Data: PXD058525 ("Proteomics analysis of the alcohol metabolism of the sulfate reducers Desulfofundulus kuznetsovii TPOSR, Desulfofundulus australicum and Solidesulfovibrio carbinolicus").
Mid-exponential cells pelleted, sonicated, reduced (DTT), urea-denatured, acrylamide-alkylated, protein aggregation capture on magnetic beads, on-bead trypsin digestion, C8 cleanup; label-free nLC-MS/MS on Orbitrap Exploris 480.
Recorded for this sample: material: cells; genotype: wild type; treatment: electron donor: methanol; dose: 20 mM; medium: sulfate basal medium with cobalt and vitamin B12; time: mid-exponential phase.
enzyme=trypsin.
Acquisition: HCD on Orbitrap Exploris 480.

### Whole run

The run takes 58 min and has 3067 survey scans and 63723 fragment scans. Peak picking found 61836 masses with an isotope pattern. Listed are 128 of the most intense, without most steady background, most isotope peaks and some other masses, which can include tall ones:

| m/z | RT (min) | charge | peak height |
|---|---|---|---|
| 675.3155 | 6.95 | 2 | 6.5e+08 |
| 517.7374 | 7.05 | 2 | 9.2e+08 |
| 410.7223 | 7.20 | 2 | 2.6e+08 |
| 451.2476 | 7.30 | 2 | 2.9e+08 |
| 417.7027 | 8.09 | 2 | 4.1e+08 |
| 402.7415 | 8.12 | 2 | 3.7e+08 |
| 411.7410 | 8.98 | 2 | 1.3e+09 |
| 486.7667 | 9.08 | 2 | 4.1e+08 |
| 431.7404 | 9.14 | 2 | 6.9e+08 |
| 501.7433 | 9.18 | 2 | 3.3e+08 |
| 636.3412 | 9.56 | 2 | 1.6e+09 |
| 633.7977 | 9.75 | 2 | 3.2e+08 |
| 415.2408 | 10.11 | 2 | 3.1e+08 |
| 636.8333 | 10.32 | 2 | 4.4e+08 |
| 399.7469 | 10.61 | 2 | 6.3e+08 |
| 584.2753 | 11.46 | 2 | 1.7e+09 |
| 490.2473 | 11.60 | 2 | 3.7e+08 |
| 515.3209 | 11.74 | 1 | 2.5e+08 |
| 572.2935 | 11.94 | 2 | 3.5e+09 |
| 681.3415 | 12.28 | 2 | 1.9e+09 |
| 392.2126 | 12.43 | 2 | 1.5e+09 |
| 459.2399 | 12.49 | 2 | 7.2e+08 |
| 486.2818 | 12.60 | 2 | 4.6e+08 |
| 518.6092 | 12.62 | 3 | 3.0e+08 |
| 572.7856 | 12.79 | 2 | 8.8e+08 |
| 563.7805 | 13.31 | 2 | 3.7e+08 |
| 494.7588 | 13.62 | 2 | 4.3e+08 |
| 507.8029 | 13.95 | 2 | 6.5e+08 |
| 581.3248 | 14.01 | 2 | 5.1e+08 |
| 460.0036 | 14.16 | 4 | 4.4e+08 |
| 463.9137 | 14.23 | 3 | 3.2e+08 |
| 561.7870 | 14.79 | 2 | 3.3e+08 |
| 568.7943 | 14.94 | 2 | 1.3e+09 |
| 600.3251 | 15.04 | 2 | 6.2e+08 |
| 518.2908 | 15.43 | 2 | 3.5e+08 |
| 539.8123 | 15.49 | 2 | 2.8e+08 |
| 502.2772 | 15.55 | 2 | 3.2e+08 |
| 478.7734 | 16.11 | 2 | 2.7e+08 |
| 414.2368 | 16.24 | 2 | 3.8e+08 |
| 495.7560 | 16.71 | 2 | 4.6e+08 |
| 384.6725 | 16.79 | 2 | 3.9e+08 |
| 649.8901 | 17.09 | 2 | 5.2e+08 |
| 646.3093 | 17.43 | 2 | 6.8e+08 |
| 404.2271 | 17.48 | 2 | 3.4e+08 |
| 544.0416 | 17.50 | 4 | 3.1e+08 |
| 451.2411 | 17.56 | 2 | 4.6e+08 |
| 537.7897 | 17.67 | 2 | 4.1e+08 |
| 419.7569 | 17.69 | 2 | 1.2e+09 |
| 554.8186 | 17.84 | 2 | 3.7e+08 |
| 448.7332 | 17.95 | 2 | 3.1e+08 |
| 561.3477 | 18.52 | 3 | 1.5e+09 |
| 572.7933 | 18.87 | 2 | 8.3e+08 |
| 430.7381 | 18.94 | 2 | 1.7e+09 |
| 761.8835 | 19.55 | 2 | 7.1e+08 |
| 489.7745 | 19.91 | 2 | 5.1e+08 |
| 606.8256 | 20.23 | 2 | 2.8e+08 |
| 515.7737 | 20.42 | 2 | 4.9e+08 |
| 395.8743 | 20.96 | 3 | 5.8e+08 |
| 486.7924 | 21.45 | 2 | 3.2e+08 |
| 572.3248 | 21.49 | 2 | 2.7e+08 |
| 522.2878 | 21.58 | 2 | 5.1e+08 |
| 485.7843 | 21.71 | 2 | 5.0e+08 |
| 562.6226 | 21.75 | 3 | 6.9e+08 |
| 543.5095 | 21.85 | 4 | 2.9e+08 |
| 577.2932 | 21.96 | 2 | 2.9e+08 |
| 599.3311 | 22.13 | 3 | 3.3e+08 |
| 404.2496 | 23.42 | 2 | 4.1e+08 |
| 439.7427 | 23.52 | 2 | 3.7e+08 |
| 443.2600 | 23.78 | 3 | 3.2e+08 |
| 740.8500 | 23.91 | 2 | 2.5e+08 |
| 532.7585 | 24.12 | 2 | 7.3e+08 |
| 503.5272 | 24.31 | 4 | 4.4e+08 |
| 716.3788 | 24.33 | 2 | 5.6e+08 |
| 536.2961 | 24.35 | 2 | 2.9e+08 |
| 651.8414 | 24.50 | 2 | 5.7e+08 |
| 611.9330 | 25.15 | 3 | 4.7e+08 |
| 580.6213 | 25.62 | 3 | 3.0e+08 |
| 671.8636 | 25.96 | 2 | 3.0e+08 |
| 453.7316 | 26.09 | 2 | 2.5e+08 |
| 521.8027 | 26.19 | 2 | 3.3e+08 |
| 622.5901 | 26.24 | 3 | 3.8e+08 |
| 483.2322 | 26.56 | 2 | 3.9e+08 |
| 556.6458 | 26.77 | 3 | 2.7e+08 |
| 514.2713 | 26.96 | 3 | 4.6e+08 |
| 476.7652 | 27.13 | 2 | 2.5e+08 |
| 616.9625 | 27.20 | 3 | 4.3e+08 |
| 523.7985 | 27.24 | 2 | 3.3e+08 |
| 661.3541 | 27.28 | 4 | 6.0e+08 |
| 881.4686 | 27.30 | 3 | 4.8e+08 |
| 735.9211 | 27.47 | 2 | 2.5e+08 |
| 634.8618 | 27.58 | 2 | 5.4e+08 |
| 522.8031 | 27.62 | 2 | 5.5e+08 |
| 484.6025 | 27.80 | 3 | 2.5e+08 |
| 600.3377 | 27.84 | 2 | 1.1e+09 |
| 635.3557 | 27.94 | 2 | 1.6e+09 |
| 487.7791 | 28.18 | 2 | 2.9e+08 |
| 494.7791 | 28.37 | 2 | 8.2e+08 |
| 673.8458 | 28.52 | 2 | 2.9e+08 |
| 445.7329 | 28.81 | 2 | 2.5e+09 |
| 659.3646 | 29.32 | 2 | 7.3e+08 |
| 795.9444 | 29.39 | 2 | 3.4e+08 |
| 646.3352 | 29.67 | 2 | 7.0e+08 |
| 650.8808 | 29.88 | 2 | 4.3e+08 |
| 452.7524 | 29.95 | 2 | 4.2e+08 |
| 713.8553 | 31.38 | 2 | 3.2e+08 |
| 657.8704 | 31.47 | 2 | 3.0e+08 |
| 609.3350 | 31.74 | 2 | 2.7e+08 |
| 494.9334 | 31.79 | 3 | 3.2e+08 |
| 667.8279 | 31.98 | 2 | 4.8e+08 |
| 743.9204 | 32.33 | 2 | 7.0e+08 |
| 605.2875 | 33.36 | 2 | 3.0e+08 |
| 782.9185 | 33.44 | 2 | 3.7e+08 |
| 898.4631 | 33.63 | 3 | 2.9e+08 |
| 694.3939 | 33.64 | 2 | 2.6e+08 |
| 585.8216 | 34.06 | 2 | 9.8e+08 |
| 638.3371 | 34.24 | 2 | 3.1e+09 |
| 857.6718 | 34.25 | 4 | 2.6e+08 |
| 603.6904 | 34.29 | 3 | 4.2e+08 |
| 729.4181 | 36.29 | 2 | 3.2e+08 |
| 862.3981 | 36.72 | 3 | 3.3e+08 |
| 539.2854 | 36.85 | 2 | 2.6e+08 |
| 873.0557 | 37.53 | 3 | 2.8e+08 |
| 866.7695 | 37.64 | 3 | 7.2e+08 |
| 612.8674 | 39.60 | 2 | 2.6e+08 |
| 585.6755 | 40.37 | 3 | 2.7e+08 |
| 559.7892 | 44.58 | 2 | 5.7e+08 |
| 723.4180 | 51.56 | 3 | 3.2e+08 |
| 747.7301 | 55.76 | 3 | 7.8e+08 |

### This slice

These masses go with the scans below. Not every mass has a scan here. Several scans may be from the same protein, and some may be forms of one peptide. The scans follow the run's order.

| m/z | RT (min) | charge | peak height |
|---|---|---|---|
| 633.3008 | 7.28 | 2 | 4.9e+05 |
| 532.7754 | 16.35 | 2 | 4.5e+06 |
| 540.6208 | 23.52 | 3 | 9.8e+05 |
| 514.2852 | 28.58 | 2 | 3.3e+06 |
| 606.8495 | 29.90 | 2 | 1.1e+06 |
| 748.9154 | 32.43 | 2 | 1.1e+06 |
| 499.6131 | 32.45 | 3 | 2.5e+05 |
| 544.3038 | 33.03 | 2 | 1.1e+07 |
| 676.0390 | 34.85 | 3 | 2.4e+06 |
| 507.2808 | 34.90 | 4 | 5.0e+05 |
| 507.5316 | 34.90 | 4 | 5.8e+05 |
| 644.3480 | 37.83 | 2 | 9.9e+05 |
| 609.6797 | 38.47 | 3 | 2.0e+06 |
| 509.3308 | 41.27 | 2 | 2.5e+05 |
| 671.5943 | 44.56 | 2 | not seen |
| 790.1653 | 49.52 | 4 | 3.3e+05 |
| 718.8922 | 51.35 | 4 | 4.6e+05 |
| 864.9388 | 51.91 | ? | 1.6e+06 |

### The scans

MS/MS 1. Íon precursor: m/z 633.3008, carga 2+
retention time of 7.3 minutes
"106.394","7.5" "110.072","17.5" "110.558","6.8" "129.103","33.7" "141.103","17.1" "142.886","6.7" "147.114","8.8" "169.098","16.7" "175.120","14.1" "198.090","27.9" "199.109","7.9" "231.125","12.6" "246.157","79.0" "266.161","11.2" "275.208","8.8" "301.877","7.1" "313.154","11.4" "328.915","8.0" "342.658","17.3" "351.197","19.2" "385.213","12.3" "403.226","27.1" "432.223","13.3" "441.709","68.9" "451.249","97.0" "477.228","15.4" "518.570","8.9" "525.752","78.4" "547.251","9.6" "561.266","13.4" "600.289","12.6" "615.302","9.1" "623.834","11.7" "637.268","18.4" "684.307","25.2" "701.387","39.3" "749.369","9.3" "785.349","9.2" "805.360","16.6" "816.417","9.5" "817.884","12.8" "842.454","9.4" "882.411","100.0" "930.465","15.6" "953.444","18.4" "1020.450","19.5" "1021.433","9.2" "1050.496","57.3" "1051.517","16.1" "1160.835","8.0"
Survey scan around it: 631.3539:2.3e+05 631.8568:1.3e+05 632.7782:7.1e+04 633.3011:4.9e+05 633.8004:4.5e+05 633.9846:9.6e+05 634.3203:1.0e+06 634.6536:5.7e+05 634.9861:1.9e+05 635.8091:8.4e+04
Interpreted peaks: 110.072 [immonium H] | 141.103 [internal AP-CO] | 169.098 [internal AP] | 175.120 [y1] | 198.090 [b3-H2O] | 199.109 [internal PT] | 246.157 [y2] | 313.154 [b4] | 342.658 [y6^2] | 432.223 [y4] | 441.709 [y8^2] | 477.228 [y9^2] | 525.752 [y10^2] | 547.251 [y5] | 561.266 [y11^2] | 684.307 [y6] | 785.349 [y7] | 882.411 [y8] | 953.444 [y9] | 1020.450 [b11] | 1050.496 [y10]
Putative peptide: GSAPAPTHDADAR
ID confidence: firm, 99%

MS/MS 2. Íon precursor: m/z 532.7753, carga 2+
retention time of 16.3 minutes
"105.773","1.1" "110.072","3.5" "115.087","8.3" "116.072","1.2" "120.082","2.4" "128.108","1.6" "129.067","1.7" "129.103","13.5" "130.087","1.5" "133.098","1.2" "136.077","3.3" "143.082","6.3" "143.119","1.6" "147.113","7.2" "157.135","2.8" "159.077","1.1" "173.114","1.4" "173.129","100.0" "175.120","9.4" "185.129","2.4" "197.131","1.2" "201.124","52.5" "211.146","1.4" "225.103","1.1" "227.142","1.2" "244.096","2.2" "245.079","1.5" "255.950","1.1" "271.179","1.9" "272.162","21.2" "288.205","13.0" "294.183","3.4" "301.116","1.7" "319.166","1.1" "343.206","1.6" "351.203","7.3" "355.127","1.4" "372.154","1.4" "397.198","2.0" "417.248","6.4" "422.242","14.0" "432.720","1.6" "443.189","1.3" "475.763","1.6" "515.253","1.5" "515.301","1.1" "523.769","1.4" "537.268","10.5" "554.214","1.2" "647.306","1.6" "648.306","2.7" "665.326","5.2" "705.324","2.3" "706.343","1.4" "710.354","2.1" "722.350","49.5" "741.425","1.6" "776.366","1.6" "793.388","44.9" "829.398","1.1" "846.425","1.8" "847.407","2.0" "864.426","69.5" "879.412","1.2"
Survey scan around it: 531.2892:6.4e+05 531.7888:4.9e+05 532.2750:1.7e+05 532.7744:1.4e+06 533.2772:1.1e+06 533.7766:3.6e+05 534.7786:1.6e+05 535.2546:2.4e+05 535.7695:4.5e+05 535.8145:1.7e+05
Interpreted peaks: 115.087 [internal AA-CO] | 120.082 [immonium F] | 129.067 [internal AG] | 129.103 [y1-H2O] | 130.087 [y1-NH3] | 143.082 [internal AA] | 147.113 [y1] | 157.135 [internal LA-CO] | 173.129 [a2] | 185.129 [internal LA] | 201.124 [b2] | 244.096 [internal QD] | 272.162 [b3] | 294.183 [y2] | 301.116 [internal GQD] | 351.203 [y3] | 372.154 [internal AGQD] | 397.198 [y8^2] | 422.242 [y4] | 432.720 [y9^2] | 523.769 [prec-H2O^2] | 537.268 [y5] | 648.306 [y6-NH3] | 665.326 [y6] | 705.324 [y7-NH3] | 722.350 [y7] | 776.366 [y8-NH3] | 793.388 [y8] | 847.407 [y9-NH3] | 864.426 [y9]
Putative peptide: SLAAGQDAGFK
ID confidence: firm, 99%

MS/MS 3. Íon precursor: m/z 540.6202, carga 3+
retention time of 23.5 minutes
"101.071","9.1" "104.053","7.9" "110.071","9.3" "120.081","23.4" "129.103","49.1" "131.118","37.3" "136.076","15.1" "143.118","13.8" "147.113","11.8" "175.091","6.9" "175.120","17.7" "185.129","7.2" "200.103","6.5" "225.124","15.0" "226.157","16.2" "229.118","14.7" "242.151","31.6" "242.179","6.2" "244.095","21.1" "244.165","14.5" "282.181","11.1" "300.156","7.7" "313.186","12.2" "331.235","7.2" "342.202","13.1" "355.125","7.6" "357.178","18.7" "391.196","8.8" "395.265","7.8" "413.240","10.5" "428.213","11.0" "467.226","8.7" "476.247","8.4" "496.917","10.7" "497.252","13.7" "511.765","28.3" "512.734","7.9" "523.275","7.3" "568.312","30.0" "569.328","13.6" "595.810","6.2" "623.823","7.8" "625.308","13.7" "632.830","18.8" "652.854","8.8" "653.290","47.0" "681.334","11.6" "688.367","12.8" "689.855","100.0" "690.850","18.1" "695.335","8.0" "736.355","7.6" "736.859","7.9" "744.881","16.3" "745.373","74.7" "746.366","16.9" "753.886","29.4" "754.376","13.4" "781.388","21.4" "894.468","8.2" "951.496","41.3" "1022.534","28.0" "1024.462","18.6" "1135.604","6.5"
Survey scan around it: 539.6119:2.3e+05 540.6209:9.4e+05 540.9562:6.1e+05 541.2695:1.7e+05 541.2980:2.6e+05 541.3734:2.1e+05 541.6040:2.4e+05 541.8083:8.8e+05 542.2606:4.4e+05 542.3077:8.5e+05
Interpreted peaks: 101.071 [immonium Q] | 136.076 [immonium Y] | 175.120 [y1] | 185.129 [internal LA] | 225.124 [b2-NH3] | 242.151 [b2] | 244.095 [internal NE] | 357.178 [internal NEL] | 391.196 [y6^2] | 428.213 [internal NELA] | 467.226 [y3] | 476.247 [y8^2] | 511.765 [y9^2] | 568.312 [y10^2] | 623.823 [y11-H2O^2] | 632.830 [y11^2] | 653.290 [y5] | 681.334 [y12-NH3^2] | 689.855 [y12^2] | 744.881 [y13-H2O^2] | 745.373 [y13-NH3^2] | 753.886 [y13^2] | 781.388 [y6] | 894.468 [y7] | 951.496 [y8] | 1022.534 [y9] | 1135.604 [y10]
Putative peptide: LQNELAGLKGEYER
ID confidence: firm, 99%

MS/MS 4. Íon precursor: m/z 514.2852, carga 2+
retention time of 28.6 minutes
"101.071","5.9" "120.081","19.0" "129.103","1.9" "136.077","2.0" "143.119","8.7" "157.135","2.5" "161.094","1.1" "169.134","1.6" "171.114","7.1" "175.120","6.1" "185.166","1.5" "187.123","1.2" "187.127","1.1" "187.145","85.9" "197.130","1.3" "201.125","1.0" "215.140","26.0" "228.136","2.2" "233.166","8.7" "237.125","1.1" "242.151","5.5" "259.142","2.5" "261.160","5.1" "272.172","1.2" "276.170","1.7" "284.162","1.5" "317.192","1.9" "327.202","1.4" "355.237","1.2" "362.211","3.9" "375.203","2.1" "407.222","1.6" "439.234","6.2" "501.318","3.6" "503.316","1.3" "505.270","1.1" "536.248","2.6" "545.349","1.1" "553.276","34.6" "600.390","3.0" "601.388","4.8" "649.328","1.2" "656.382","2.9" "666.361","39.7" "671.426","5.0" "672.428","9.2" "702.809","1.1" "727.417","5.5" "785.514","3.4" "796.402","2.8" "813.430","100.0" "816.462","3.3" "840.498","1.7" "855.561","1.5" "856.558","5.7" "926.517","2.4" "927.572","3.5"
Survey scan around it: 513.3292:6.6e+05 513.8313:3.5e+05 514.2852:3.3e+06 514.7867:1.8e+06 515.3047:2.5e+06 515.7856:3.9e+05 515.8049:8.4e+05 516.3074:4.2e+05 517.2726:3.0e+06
Interpreted peaks: 120.081 [immonium F] | 136.077 [immonium Y] | 175.120 [y1] | 187.145 [a2] | 197.130 [b2-H2O] | 215.140 [b2] | 228.136 [internal LN] | 233.166 [internal LF-CO] | 259.142 [y2-NH3] | 261.160 [internal LF] | 276.170 [y2] | 362.211 [b3] | 375.203 [internal FLN] | 407.222 [y6^2] | 439.234 [y3] | 536.248 [y4-NH3] | 553.276 [y4] | 649.328 [y5-NH3] | 666.361 [y5] | 796.402 [y6-NH3] | 813.430 [y6] | 926.517 [y7]
Putative peptide: TLFLNYTR
ID confidence: firm, 99%
Likely co-fragmented peptide: VAALAVALAAR, charge 2, m/z 513.33; its peaks: 171.114 [b2] | 242.151 [b3] | 355.237 [b4] | 501.318 [y5] | 600.390 [y6] | 671.426 [y7]

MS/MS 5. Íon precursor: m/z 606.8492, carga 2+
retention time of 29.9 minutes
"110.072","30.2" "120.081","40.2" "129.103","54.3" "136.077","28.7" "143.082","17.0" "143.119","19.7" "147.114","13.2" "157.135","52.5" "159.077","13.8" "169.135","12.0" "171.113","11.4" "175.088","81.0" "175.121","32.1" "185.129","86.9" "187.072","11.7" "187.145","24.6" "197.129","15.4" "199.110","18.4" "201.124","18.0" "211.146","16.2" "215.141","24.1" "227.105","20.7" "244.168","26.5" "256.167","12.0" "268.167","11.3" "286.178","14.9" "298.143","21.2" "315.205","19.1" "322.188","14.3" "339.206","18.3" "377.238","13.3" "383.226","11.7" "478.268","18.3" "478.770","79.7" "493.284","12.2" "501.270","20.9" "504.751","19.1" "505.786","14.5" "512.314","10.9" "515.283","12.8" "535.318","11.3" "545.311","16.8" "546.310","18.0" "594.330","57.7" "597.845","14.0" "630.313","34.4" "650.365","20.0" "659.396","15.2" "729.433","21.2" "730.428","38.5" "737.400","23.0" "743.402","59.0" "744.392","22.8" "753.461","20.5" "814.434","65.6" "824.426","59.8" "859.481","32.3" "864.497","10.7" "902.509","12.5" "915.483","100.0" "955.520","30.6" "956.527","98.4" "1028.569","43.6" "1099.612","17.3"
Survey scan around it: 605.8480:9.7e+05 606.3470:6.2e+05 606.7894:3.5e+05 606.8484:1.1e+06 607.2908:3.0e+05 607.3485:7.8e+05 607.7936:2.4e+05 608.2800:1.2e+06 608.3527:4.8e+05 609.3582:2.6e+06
Interpreted peaks: 129.103 [y1-H2O] | 147.114 [y1] | 157.135 [a2] | 185.129 [b2] | 244.168 [y2] | 268.167 [internal ALT-H2O] | 286.178 [internal ALT] | 315.205 [y3] | 501.270 [y5] | 505.786 [y10-H2O^2] | 597.845 [prec-H2O^2] | 630.313 [y6] | 743.402 [y7] | 814.434 [y8] | 915.483 [y9] | 1028.569 [y10] | 1099.612 [y11]
Putative peptide: LALTALEADAPK
ID confidence: firm, 99%

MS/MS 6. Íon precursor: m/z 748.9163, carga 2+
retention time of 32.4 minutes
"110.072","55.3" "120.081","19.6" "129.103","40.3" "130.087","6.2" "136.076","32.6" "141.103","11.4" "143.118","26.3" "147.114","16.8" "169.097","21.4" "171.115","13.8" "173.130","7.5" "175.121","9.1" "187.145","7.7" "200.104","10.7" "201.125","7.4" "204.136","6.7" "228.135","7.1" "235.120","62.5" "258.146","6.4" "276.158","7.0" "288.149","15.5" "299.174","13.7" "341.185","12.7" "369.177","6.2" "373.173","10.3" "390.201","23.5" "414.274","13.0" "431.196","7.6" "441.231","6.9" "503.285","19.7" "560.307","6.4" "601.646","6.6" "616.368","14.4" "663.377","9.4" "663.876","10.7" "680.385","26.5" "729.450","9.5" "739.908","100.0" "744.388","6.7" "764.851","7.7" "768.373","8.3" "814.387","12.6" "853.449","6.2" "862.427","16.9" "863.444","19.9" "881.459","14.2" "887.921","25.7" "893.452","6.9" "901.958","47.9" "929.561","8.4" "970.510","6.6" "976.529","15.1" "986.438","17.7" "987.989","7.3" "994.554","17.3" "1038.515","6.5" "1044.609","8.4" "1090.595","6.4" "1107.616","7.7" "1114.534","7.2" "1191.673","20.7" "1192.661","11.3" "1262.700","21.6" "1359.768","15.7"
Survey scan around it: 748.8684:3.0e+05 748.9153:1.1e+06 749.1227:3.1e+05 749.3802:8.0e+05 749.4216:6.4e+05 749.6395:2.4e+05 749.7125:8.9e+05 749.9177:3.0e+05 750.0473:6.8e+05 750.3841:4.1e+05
Interpreted peaks: 110.072 [immonium H] | 120.081 [immonium F] | 129.103 [y1-H2O] | 130.087 [y1-NH3] | 141.103 [internal PA-CO] | 147.114 [y1] | 169.097 [internal PA] | 173.130 [internal SI-CO] | 201.125 [internal SI] | 228.135 [internal LN] | 235.120 [b2] | 258.146 [y2-H2O] | 276.158 [y2] | 288.149 [b3-H2O] | 373.173 [y3-NH3] | 390.201 [y3] | 431.196 [internal PAFD] | 441.231 [b8^2] | 503.285 [y4] | 616.368 [y5] | 680.385 [y12^2] | 729.450 [y6] | 739.908 [prec-H2O^2] | 768.373 [b7] | 863.444 [b8-H2O] | 881.459 [b8] | 929.561 [y8] | 976.529 [b9-H2O] | 994.554 [b9] | 1044.609 [y9] | 1107.616 [b10] | 1191.673 [y10] | 1262.700 [y11] | 1359.768 [y12]
Putative peptide: HPAFDSILLLNEK
ID confidence: firm, 99%

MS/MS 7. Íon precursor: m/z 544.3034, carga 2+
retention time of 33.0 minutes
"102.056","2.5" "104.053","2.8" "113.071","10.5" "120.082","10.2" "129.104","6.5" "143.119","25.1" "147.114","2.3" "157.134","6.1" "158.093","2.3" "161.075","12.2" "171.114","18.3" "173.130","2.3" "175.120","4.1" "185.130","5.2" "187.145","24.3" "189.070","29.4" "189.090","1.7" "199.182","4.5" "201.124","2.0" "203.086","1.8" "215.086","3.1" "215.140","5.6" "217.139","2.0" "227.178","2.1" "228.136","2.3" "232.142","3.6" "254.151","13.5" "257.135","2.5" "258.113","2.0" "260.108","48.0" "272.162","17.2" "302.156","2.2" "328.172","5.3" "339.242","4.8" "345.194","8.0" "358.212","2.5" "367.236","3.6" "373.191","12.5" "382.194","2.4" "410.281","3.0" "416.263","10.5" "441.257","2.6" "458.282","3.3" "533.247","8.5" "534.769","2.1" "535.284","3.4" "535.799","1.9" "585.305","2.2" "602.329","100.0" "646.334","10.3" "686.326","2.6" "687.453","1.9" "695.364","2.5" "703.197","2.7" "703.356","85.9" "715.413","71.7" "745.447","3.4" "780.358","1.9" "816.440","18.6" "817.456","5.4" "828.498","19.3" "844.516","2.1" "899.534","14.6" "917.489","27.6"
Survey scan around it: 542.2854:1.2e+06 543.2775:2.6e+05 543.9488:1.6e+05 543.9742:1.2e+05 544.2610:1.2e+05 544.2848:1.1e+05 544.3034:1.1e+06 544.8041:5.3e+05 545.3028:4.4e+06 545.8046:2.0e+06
Interpreted peaks: 102.056 [immonium E] | 104.053 [immonium M] | 143.119 [internal LG-CO] | 157.134 [internal AL-CO] | 158.093 [y1-NH3] | 161.075 [a2] | 171.114 [internal LG] | 175.120 [y1] | 185.130 [internal AL] | 189.070 [b2] | 199.182 [internal LL-CO] | 203.086 [internal MA] | 227.178 [internal LL] | 232.142 [y2] | 260.108 [b3] | 345.194 [a4] | 358.212 [y7^2] | 373.191 [b4] | 416.263 [y4] | 585.305 [y6-NH3] | 602.329 [y6] | 715.413 [y7] | 828.498 [y8] | 899.534 [y9]
Putative peptide: GMALLGEALGR
ID confidence: firm, 99%

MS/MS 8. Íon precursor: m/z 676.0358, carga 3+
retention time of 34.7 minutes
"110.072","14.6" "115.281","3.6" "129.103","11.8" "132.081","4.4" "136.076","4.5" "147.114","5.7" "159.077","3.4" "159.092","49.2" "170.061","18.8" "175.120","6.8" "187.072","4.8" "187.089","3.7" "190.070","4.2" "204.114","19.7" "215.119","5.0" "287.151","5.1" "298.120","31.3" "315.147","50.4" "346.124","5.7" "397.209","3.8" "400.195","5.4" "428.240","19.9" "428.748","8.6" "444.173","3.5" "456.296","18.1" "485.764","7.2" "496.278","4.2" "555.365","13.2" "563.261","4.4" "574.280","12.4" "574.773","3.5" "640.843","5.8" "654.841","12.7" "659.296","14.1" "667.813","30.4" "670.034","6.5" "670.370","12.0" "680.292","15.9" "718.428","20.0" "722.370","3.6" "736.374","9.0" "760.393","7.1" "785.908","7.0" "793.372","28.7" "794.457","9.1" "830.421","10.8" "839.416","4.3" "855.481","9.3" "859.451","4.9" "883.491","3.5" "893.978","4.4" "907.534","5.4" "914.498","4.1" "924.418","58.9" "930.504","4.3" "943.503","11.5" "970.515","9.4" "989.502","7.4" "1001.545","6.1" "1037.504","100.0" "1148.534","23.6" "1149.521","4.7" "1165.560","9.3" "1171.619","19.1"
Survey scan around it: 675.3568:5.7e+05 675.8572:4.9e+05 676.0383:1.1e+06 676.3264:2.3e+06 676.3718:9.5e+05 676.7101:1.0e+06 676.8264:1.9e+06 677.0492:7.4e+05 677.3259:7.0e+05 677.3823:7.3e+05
Interpreted peaks: 110.072 [immonium H] | 136.076 [immonium Y] | 175.120 [y1] | 400.195 [b3] | 456.296 [y4] | 485.764 [y8^2] | 496.278 [internal PGLLD] | 555.365 [y5] | 563.261 [b4] | 654.841 [b11^2] | 670.034 [prec-H2O^3] | 670.370 [prec-H2O^3 13C] | 718.428 [y6] | 736.374 [b12^2] | 785.908 [b13^2] | 830.421 [b7] | 855.481 [y7] | 943.503 [b8] | 970.515 [y8] | 1171.619 [b10]
Putative peptide: RQDYLPGLLDHYVPIAR
ID confidence: firm, 99%

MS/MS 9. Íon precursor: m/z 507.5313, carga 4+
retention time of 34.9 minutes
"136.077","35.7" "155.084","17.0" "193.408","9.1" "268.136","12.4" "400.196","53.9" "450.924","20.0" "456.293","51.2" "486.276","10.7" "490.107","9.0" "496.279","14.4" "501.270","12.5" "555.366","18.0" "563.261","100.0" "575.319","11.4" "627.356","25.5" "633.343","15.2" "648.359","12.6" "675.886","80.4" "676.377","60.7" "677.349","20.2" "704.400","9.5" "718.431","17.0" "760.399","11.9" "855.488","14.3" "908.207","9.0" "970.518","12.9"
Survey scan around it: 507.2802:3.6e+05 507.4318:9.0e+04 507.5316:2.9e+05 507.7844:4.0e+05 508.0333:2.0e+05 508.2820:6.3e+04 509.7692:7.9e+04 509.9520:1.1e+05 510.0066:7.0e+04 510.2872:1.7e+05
Interpreted peaks: 136.077 [immonium Y] | 155.084 [internal PG] | 400.196 [b3] | 450.924 [y12^3] | 456.293 [y4] | 496.279 [internal PGLLD] | 555.366 [y5] | 563.261 [b4] | 627.356 [y11^2] | 633.343 [internal PGLLDH] | 675.886 [y12^2] | 718.431 [y6] | 855.488 [y7] | 970.518 [y8]
Putative peptide: RQDYLPGLLDHYVPIAR with an M+1 precursor
ID confidence: firm, 99%

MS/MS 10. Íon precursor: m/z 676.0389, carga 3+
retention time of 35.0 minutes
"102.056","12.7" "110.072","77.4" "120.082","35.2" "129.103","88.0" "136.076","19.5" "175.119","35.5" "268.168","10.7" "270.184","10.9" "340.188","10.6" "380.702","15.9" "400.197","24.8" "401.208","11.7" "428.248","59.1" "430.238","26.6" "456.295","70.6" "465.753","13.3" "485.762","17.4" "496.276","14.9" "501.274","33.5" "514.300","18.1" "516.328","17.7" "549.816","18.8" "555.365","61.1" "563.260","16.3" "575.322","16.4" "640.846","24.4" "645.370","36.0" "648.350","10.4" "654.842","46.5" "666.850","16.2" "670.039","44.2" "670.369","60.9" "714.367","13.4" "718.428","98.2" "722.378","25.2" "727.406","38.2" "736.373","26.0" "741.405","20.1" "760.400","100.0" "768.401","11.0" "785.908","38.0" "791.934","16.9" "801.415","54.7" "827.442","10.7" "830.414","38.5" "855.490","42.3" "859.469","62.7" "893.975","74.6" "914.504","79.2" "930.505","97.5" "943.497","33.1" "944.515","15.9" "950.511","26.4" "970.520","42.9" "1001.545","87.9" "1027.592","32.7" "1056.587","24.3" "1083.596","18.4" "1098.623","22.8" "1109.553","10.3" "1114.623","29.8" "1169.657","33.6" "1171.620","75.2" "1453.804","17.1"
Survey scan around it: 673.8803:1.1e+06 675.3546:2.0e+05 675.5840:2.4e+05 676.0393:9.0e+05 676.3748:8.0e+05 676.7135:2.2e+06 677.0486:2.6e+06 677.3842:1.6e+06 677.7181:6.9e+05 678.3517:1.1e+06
Same precursor as scan 8 and at about the same time. Recurring here: that scan's b13^2, y1, y4, y5, y6, y7, y8 and y8^2.
Interpreted peaks: 110.072 [immonium H] | 136.076 [immonium Y] | 175.119 [y1] | 268.168 [internal LPG] | 400.197 [b3] | 428.248 [y7^2] | 456.295 [y4] | 485.762 [y8^2] | 496.276 [internal PGLLD] | 555.365 [y5] | 563.260 [b4] | 654.842 [b11^2] | 670.039 [prec-H2O^3] | 670.369 [prec-NH3^3] | 718.428 [y6] | 736.373 [b12^2] | 785.908 [b13^2] | 830.414 [b7] | 855.490 [y7] | 943.497 [b8] | 970.520 [y8] | 1056.587 [b9] | 1083.596 [y9] | 1171.620 [b10]
Putative peptide: RQDYLPGLLDHYVPIAR
ID confidence: firm, 99%
Likely co-fragmented peptide: KIGFEPELLAAVDEVNKR, charge 3, m/z 676.71; its peaks: 516.328 [y4] | 575.322 [b5] | 645.370 [y5] | 760.400 [y6] | 801.415 [b7] | 859.469 [y7] | 914.504 [b8] | 930.505 [y8] | 1001.545 [y9] | 1027.592 [b9] | 1098.623 [b10] | 1114.623 [y10] | 1169.657 [b11] | 1453.804 [y13]

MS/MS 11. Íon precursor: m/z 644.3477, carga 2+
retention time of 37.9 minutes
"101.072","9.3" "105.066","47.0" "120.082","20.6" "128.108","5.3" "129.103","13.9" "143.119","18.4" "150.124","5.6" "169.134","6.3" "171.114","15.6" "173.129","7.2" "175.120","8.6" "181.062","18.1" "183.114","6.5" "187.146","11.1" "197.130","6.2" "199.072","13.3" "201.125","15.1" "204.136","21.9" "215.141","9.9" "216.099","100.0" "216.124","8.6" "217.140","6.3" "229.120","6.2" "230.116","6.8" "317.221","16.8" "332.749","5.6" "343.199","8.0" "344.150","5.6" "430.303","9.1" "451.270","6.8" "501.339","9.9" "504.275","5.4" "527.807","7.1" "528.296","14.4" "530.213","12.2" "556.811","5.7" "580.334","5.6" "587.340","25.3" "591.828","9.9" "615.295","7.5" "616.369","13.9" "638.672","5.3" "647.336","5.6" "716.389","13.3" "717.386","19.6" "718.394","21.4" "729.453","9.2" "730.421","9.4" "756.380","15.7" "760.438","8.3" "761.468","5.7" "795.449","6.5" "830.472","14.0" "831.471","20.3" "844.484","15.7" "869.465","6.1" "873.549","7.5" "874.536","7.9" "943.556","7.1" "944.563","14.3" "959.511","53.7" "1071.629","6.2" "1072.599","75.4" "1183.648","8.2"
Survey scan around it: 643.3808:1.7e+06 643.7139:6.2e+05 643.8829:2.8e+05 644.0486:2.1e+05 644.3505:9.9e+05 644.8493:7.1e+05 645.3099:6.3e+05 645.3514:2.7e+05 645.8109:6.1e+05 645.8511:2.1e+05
Interpreted peaks: 120.082 [immonium F] | 175.120 [y1] | 199.072 [b2-NH3] | 216.099 [b2] | 844.484 [y7] | 959.511 [y8] | 1072.599 [y9]
Putative peptide: TNLDFAHKVSR
ID confidence: fair, 65%
Close rivals: other (speculative, 35%)

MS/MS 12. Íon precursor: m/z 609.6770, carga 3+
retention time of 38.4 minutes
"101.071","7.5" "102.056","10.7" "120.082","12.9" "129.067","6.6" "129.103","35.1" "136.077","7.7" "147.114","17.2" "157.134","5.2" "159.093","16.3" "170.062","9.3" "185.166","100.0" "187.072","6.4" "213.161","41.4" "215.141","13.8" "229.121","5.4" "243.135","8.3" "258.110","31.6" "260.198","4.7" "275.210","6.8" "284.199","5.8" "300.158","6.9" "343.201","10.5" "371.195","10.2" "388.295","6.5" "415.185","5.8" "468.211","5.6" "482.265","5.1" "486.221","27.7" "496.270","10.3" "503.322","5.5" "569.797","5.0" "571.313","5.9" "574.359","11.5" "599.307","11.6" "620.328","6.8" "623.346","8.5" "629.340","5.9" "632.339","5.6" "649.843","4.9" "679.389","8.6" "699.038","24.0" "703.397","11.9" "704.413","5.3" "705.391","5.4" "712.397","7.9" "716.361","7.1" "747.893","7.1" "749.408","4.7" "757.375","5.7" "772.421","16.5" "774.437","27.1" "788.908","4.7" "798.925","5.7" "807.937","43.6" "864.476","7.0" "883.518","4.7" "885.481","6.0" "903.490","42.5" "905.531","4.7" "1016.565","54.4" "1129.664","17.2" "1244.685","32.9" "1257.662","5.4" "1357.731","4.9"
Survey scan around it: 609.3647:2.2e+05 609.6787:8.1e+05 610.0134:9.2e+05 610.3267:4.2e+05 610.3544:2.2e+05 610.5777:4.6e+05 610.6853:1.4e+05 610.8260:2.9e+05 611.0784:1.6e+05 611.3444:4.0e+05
Interpreted peaks: 101.071 [internal AG-CO] | 102.056 [immonium E] | 129.067 [internal AG] | 129.103 [y1-H2O] | 147.114 [y1] | 185.166 [a2] | 187.072 [internal GE] | 213.161 [b2] | 215.141 [internal EI-CO] | 229.121 [internal ID] | 243.135 [internal EI] | 258.110 [internal AGE] | 260.198 [y2] | 284.199 [b3] | 300.158 [internal GEI] | 343.201 [y6-H2O^2] | 371.195 [internal LAGE] | 388.295 [y3] | 415.185 [internal GEID] | 503.322 [y4] | 574.359 [y5] | 679.389 [y12^2] | 703.397 [y6] | 772.421 [y14^2] | 774.437 [y7] | 798.925 [y15-H2O^2] | 807.937 [y15^2] | 864.476 [y16^2] | 885.481 [y8-H2O] | 903.490 [y8] | 1016.565 [y9] | 1129.664 [y10] | 1244.685 [y11]
Putative peptide: VLAGEIDILEAEADKIK
ID confidence: firm, 99%

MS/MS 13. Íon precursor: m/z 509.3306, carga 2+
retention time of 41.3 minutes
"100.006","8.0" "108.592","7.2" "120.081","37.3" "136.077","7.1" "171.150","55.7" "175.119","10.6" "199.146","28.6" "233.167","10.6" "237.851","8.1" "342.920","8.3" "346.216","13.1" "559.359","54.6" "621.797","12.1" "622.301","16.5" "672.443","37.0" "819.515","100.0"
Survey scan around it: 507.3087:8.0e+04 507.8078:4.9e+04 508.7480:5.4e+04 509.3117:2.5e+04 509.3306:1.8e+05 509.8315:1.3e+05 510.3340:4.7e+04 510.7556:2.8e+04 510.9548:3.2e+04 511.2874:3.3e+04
Interpreted peaks: 120.081 [immonium F] | 171.150 [a2] | 175.119 [y1] | 199.146 [b2] | 346.216 [b3] | 559.359 [y5] | 672.443 [y6] | 819.515 [y7]
Putative peptide: VVFLSLLAR
ID confidence: firm, 99%

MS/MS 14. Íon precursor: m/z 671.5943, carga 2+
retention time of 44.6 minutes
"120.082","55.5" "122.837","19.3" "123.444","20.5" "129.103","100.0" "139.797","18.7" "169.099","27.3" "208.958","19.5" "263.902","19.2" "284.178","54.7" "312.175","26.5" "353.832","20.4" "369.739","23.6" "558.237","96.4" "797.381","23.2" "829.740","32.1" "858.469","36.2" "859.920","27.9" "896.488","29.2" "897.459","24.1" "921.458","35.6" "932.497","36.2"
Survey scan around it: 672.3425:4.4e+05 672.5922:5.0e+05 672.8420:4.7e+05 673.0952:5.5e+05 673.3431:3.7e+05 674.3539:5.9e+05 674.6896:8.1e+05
Interpreted peaks: no ion series assigned
Putative peptide: not identified

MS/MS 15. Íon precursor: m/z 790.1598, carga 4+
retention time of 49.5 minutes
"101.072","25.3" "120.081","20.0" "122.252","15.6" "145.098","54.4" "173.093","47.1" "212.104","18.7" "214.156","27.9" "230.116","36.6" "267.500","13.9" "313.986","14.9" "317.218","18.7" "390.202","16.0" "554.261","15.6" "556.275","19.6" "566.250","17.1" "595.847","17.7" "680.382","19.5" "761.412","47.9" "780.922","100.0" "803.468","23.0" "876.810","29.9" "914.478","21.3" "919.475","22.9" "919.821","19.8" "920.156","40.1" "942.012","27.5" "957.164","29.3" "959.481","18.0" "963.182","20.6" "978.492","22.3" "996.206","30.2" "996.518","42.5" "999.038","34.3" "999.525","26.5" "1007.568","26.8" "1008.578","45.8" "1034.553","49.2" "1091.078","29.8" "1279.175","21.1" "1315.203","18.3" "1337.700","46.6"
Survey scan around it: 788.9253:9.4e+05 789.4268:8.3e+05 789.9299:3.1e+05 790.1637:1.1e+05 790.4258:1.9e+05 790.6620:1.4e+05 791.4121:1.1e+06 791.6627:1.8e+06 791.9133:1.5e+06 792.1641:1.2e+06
Interpreted peaks: 101.072 [immonium Q] | 120.081 [immonium F] | 145.098 [a2] | 173.093 [b2] | 212.104 [internal AAS-H2O] | 230.116 [internal AAS] | 390.202 [y3] | 680.382 [y12^2] | 919.475 [y25^3] | 999.038 [y18^2] | 1034.553 [y19^2] | 1091.078 [y20^2]
Putative peptide: TATQEAFDLLADAASRHPAFDSILLLNEK
ID confidence: good, 85%
Close rivals: other (speculative, 15%)

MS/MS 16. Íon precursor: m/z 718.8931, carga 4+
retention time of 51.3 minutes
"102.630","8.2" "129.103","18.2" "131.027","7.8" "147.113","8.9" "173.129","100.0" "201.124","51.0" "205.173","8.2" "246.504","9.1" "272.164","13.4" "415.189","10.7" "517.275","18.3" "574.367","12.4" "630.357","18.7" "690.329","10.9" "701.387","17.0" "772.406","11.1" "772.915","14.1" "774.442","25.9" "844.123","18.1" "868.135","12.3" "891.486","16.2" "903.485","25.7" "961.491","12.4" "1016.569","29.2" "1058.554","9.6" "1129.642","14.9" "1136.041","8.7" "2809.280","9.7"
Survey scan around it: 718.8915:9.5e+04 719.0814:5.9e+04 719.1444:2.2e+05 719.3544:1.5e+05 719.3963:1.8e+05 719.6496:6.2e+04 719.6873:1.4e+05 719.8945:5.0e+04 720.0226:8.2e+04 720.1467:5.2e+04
Relative to scan 12, the neutral mass is about 1045.53 Da heavier. Shared peaks include that scan's y1, y5, y7, y8, y9, y10 and y14^2.
Interpreted peaks: 129.103 [y1-H2O] | 147.113 [y1] | 173.129 [a2] | 201.124 [b2] | 272.164 [b3] | 574.367 [y5] | 701.387 [y19^3] | 772.406 [y14^2] | 774.442 [y7] | 844.123 [y24^3] | 891.486 [y26^3] | 903.485 [y8] | 1016.569 [y9] | 1129.642 [y10]
Putative peptide: SLAAGQDAGFKVLAGEIDILEAEADKIK
ID confidence: good, 90%

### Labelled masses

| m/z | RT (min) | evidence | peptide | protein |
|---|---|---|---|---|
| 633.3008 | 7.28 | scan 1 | GSAPAPTHDADAR | Uncharacterized protein (A0A4P6HMV6) |
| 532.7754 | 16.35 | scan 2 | SLAAGQDAGFK | DUF47 domain-containing protein (A0A4P6HP62) |
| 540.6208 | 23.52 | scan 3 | LQNELAGLKGEYER | Uncharacterized protein (A0A4P6HMV6) |
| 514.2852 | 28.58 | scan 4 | TLFLNYTR | DUF47 domain-containing protein (A0A4P6HP62) |
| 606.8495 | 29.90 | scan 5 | LALTALEADAPK | Methyl-accepting chemotaxis protein (A0A4P6HY14) |
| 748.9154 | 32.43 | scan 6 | HPAFDSILLLNEK | Methyl-accepting chemotaxis protein (A0A4P6HY14) |
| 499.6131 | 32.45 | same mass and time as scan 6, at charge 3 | HPAFDSILLLNEK | Methyl-accepting chemotaxis protein (A0A4P6HY14) |
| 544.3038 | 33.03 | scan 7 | GMALLGEALGR | DUF47 domain-containing protein (A0A4P6HP62) |
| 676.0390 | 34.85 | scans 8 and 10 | RQDYLPGLLDHYVPIAR | DUF47 domain-containing protein (A0A4P6HP62) |
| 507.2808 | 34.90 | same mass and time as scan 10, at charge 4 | RQDYLPGLLDHYVPIAR | DUF47 domain-containing protein (A0A4P6HP62) |
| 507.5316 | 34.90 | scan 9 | RQDYLPGLLDHYVPIAR with an M+1 precursor | DUF47 domain-containing protein (A0A4P6HP62) |
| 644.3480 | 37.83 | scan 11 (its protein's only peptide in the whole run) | TNLDFAHKVSR (uncertain) | Transposase (A0A6N7IQL7), if the peptide is right (rests on one peptide) |
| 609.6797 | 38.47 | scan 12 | VLAGEIDILEAEADKIK | DUF47 domain-containing protein (A0A4P6HP62) |
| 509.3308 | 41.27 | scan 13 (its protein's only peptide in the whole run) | VVFLSLLAR | DUF488 domain-containing protein (A0A4P6HKU6) (rests on one peptide) |
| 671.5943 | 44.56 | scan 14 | unassigned | - |
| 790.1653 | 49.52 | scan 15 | TATQEAFDLLADAASRHPAFDSILLLNEK | Methyl-accepting chemotaxis protein (A0A4P6HY14) |
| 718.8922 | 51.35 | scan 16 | SLAAGQDAGFKVLAGEIDILEAEADKIK | DUF47 domain-containing protein (A0A4P6HP62) |
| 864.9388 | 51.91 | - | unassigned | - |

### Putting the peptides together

- Scans 1 and 3: 2 peptides of Uncharacterized protein (C3Y92_04010, A0A4P6HMV6, Solidesulfovibrio carbinolicus). These scans cover residues 9-35 of its 113 residues.
- Scans 2, 4, 7, 8, 9, 10, 12 and 16: 6 peptides of DUF47 domain-containing protein (C3Y92_18225, A0A4P6HP62, Solidesulfovibrio carbinolicus). These scans cover residues 13-68 and 86-93 of its 224 residues.
- Scans 5, 6 and 15: 3 peptides of Methyl-accepting chemotaxis protein (C3Y92_02565, A0A4P6HY14, Solidesulfovibrio carbinolicus). These scans cover residues 72-112 of its 696 residues.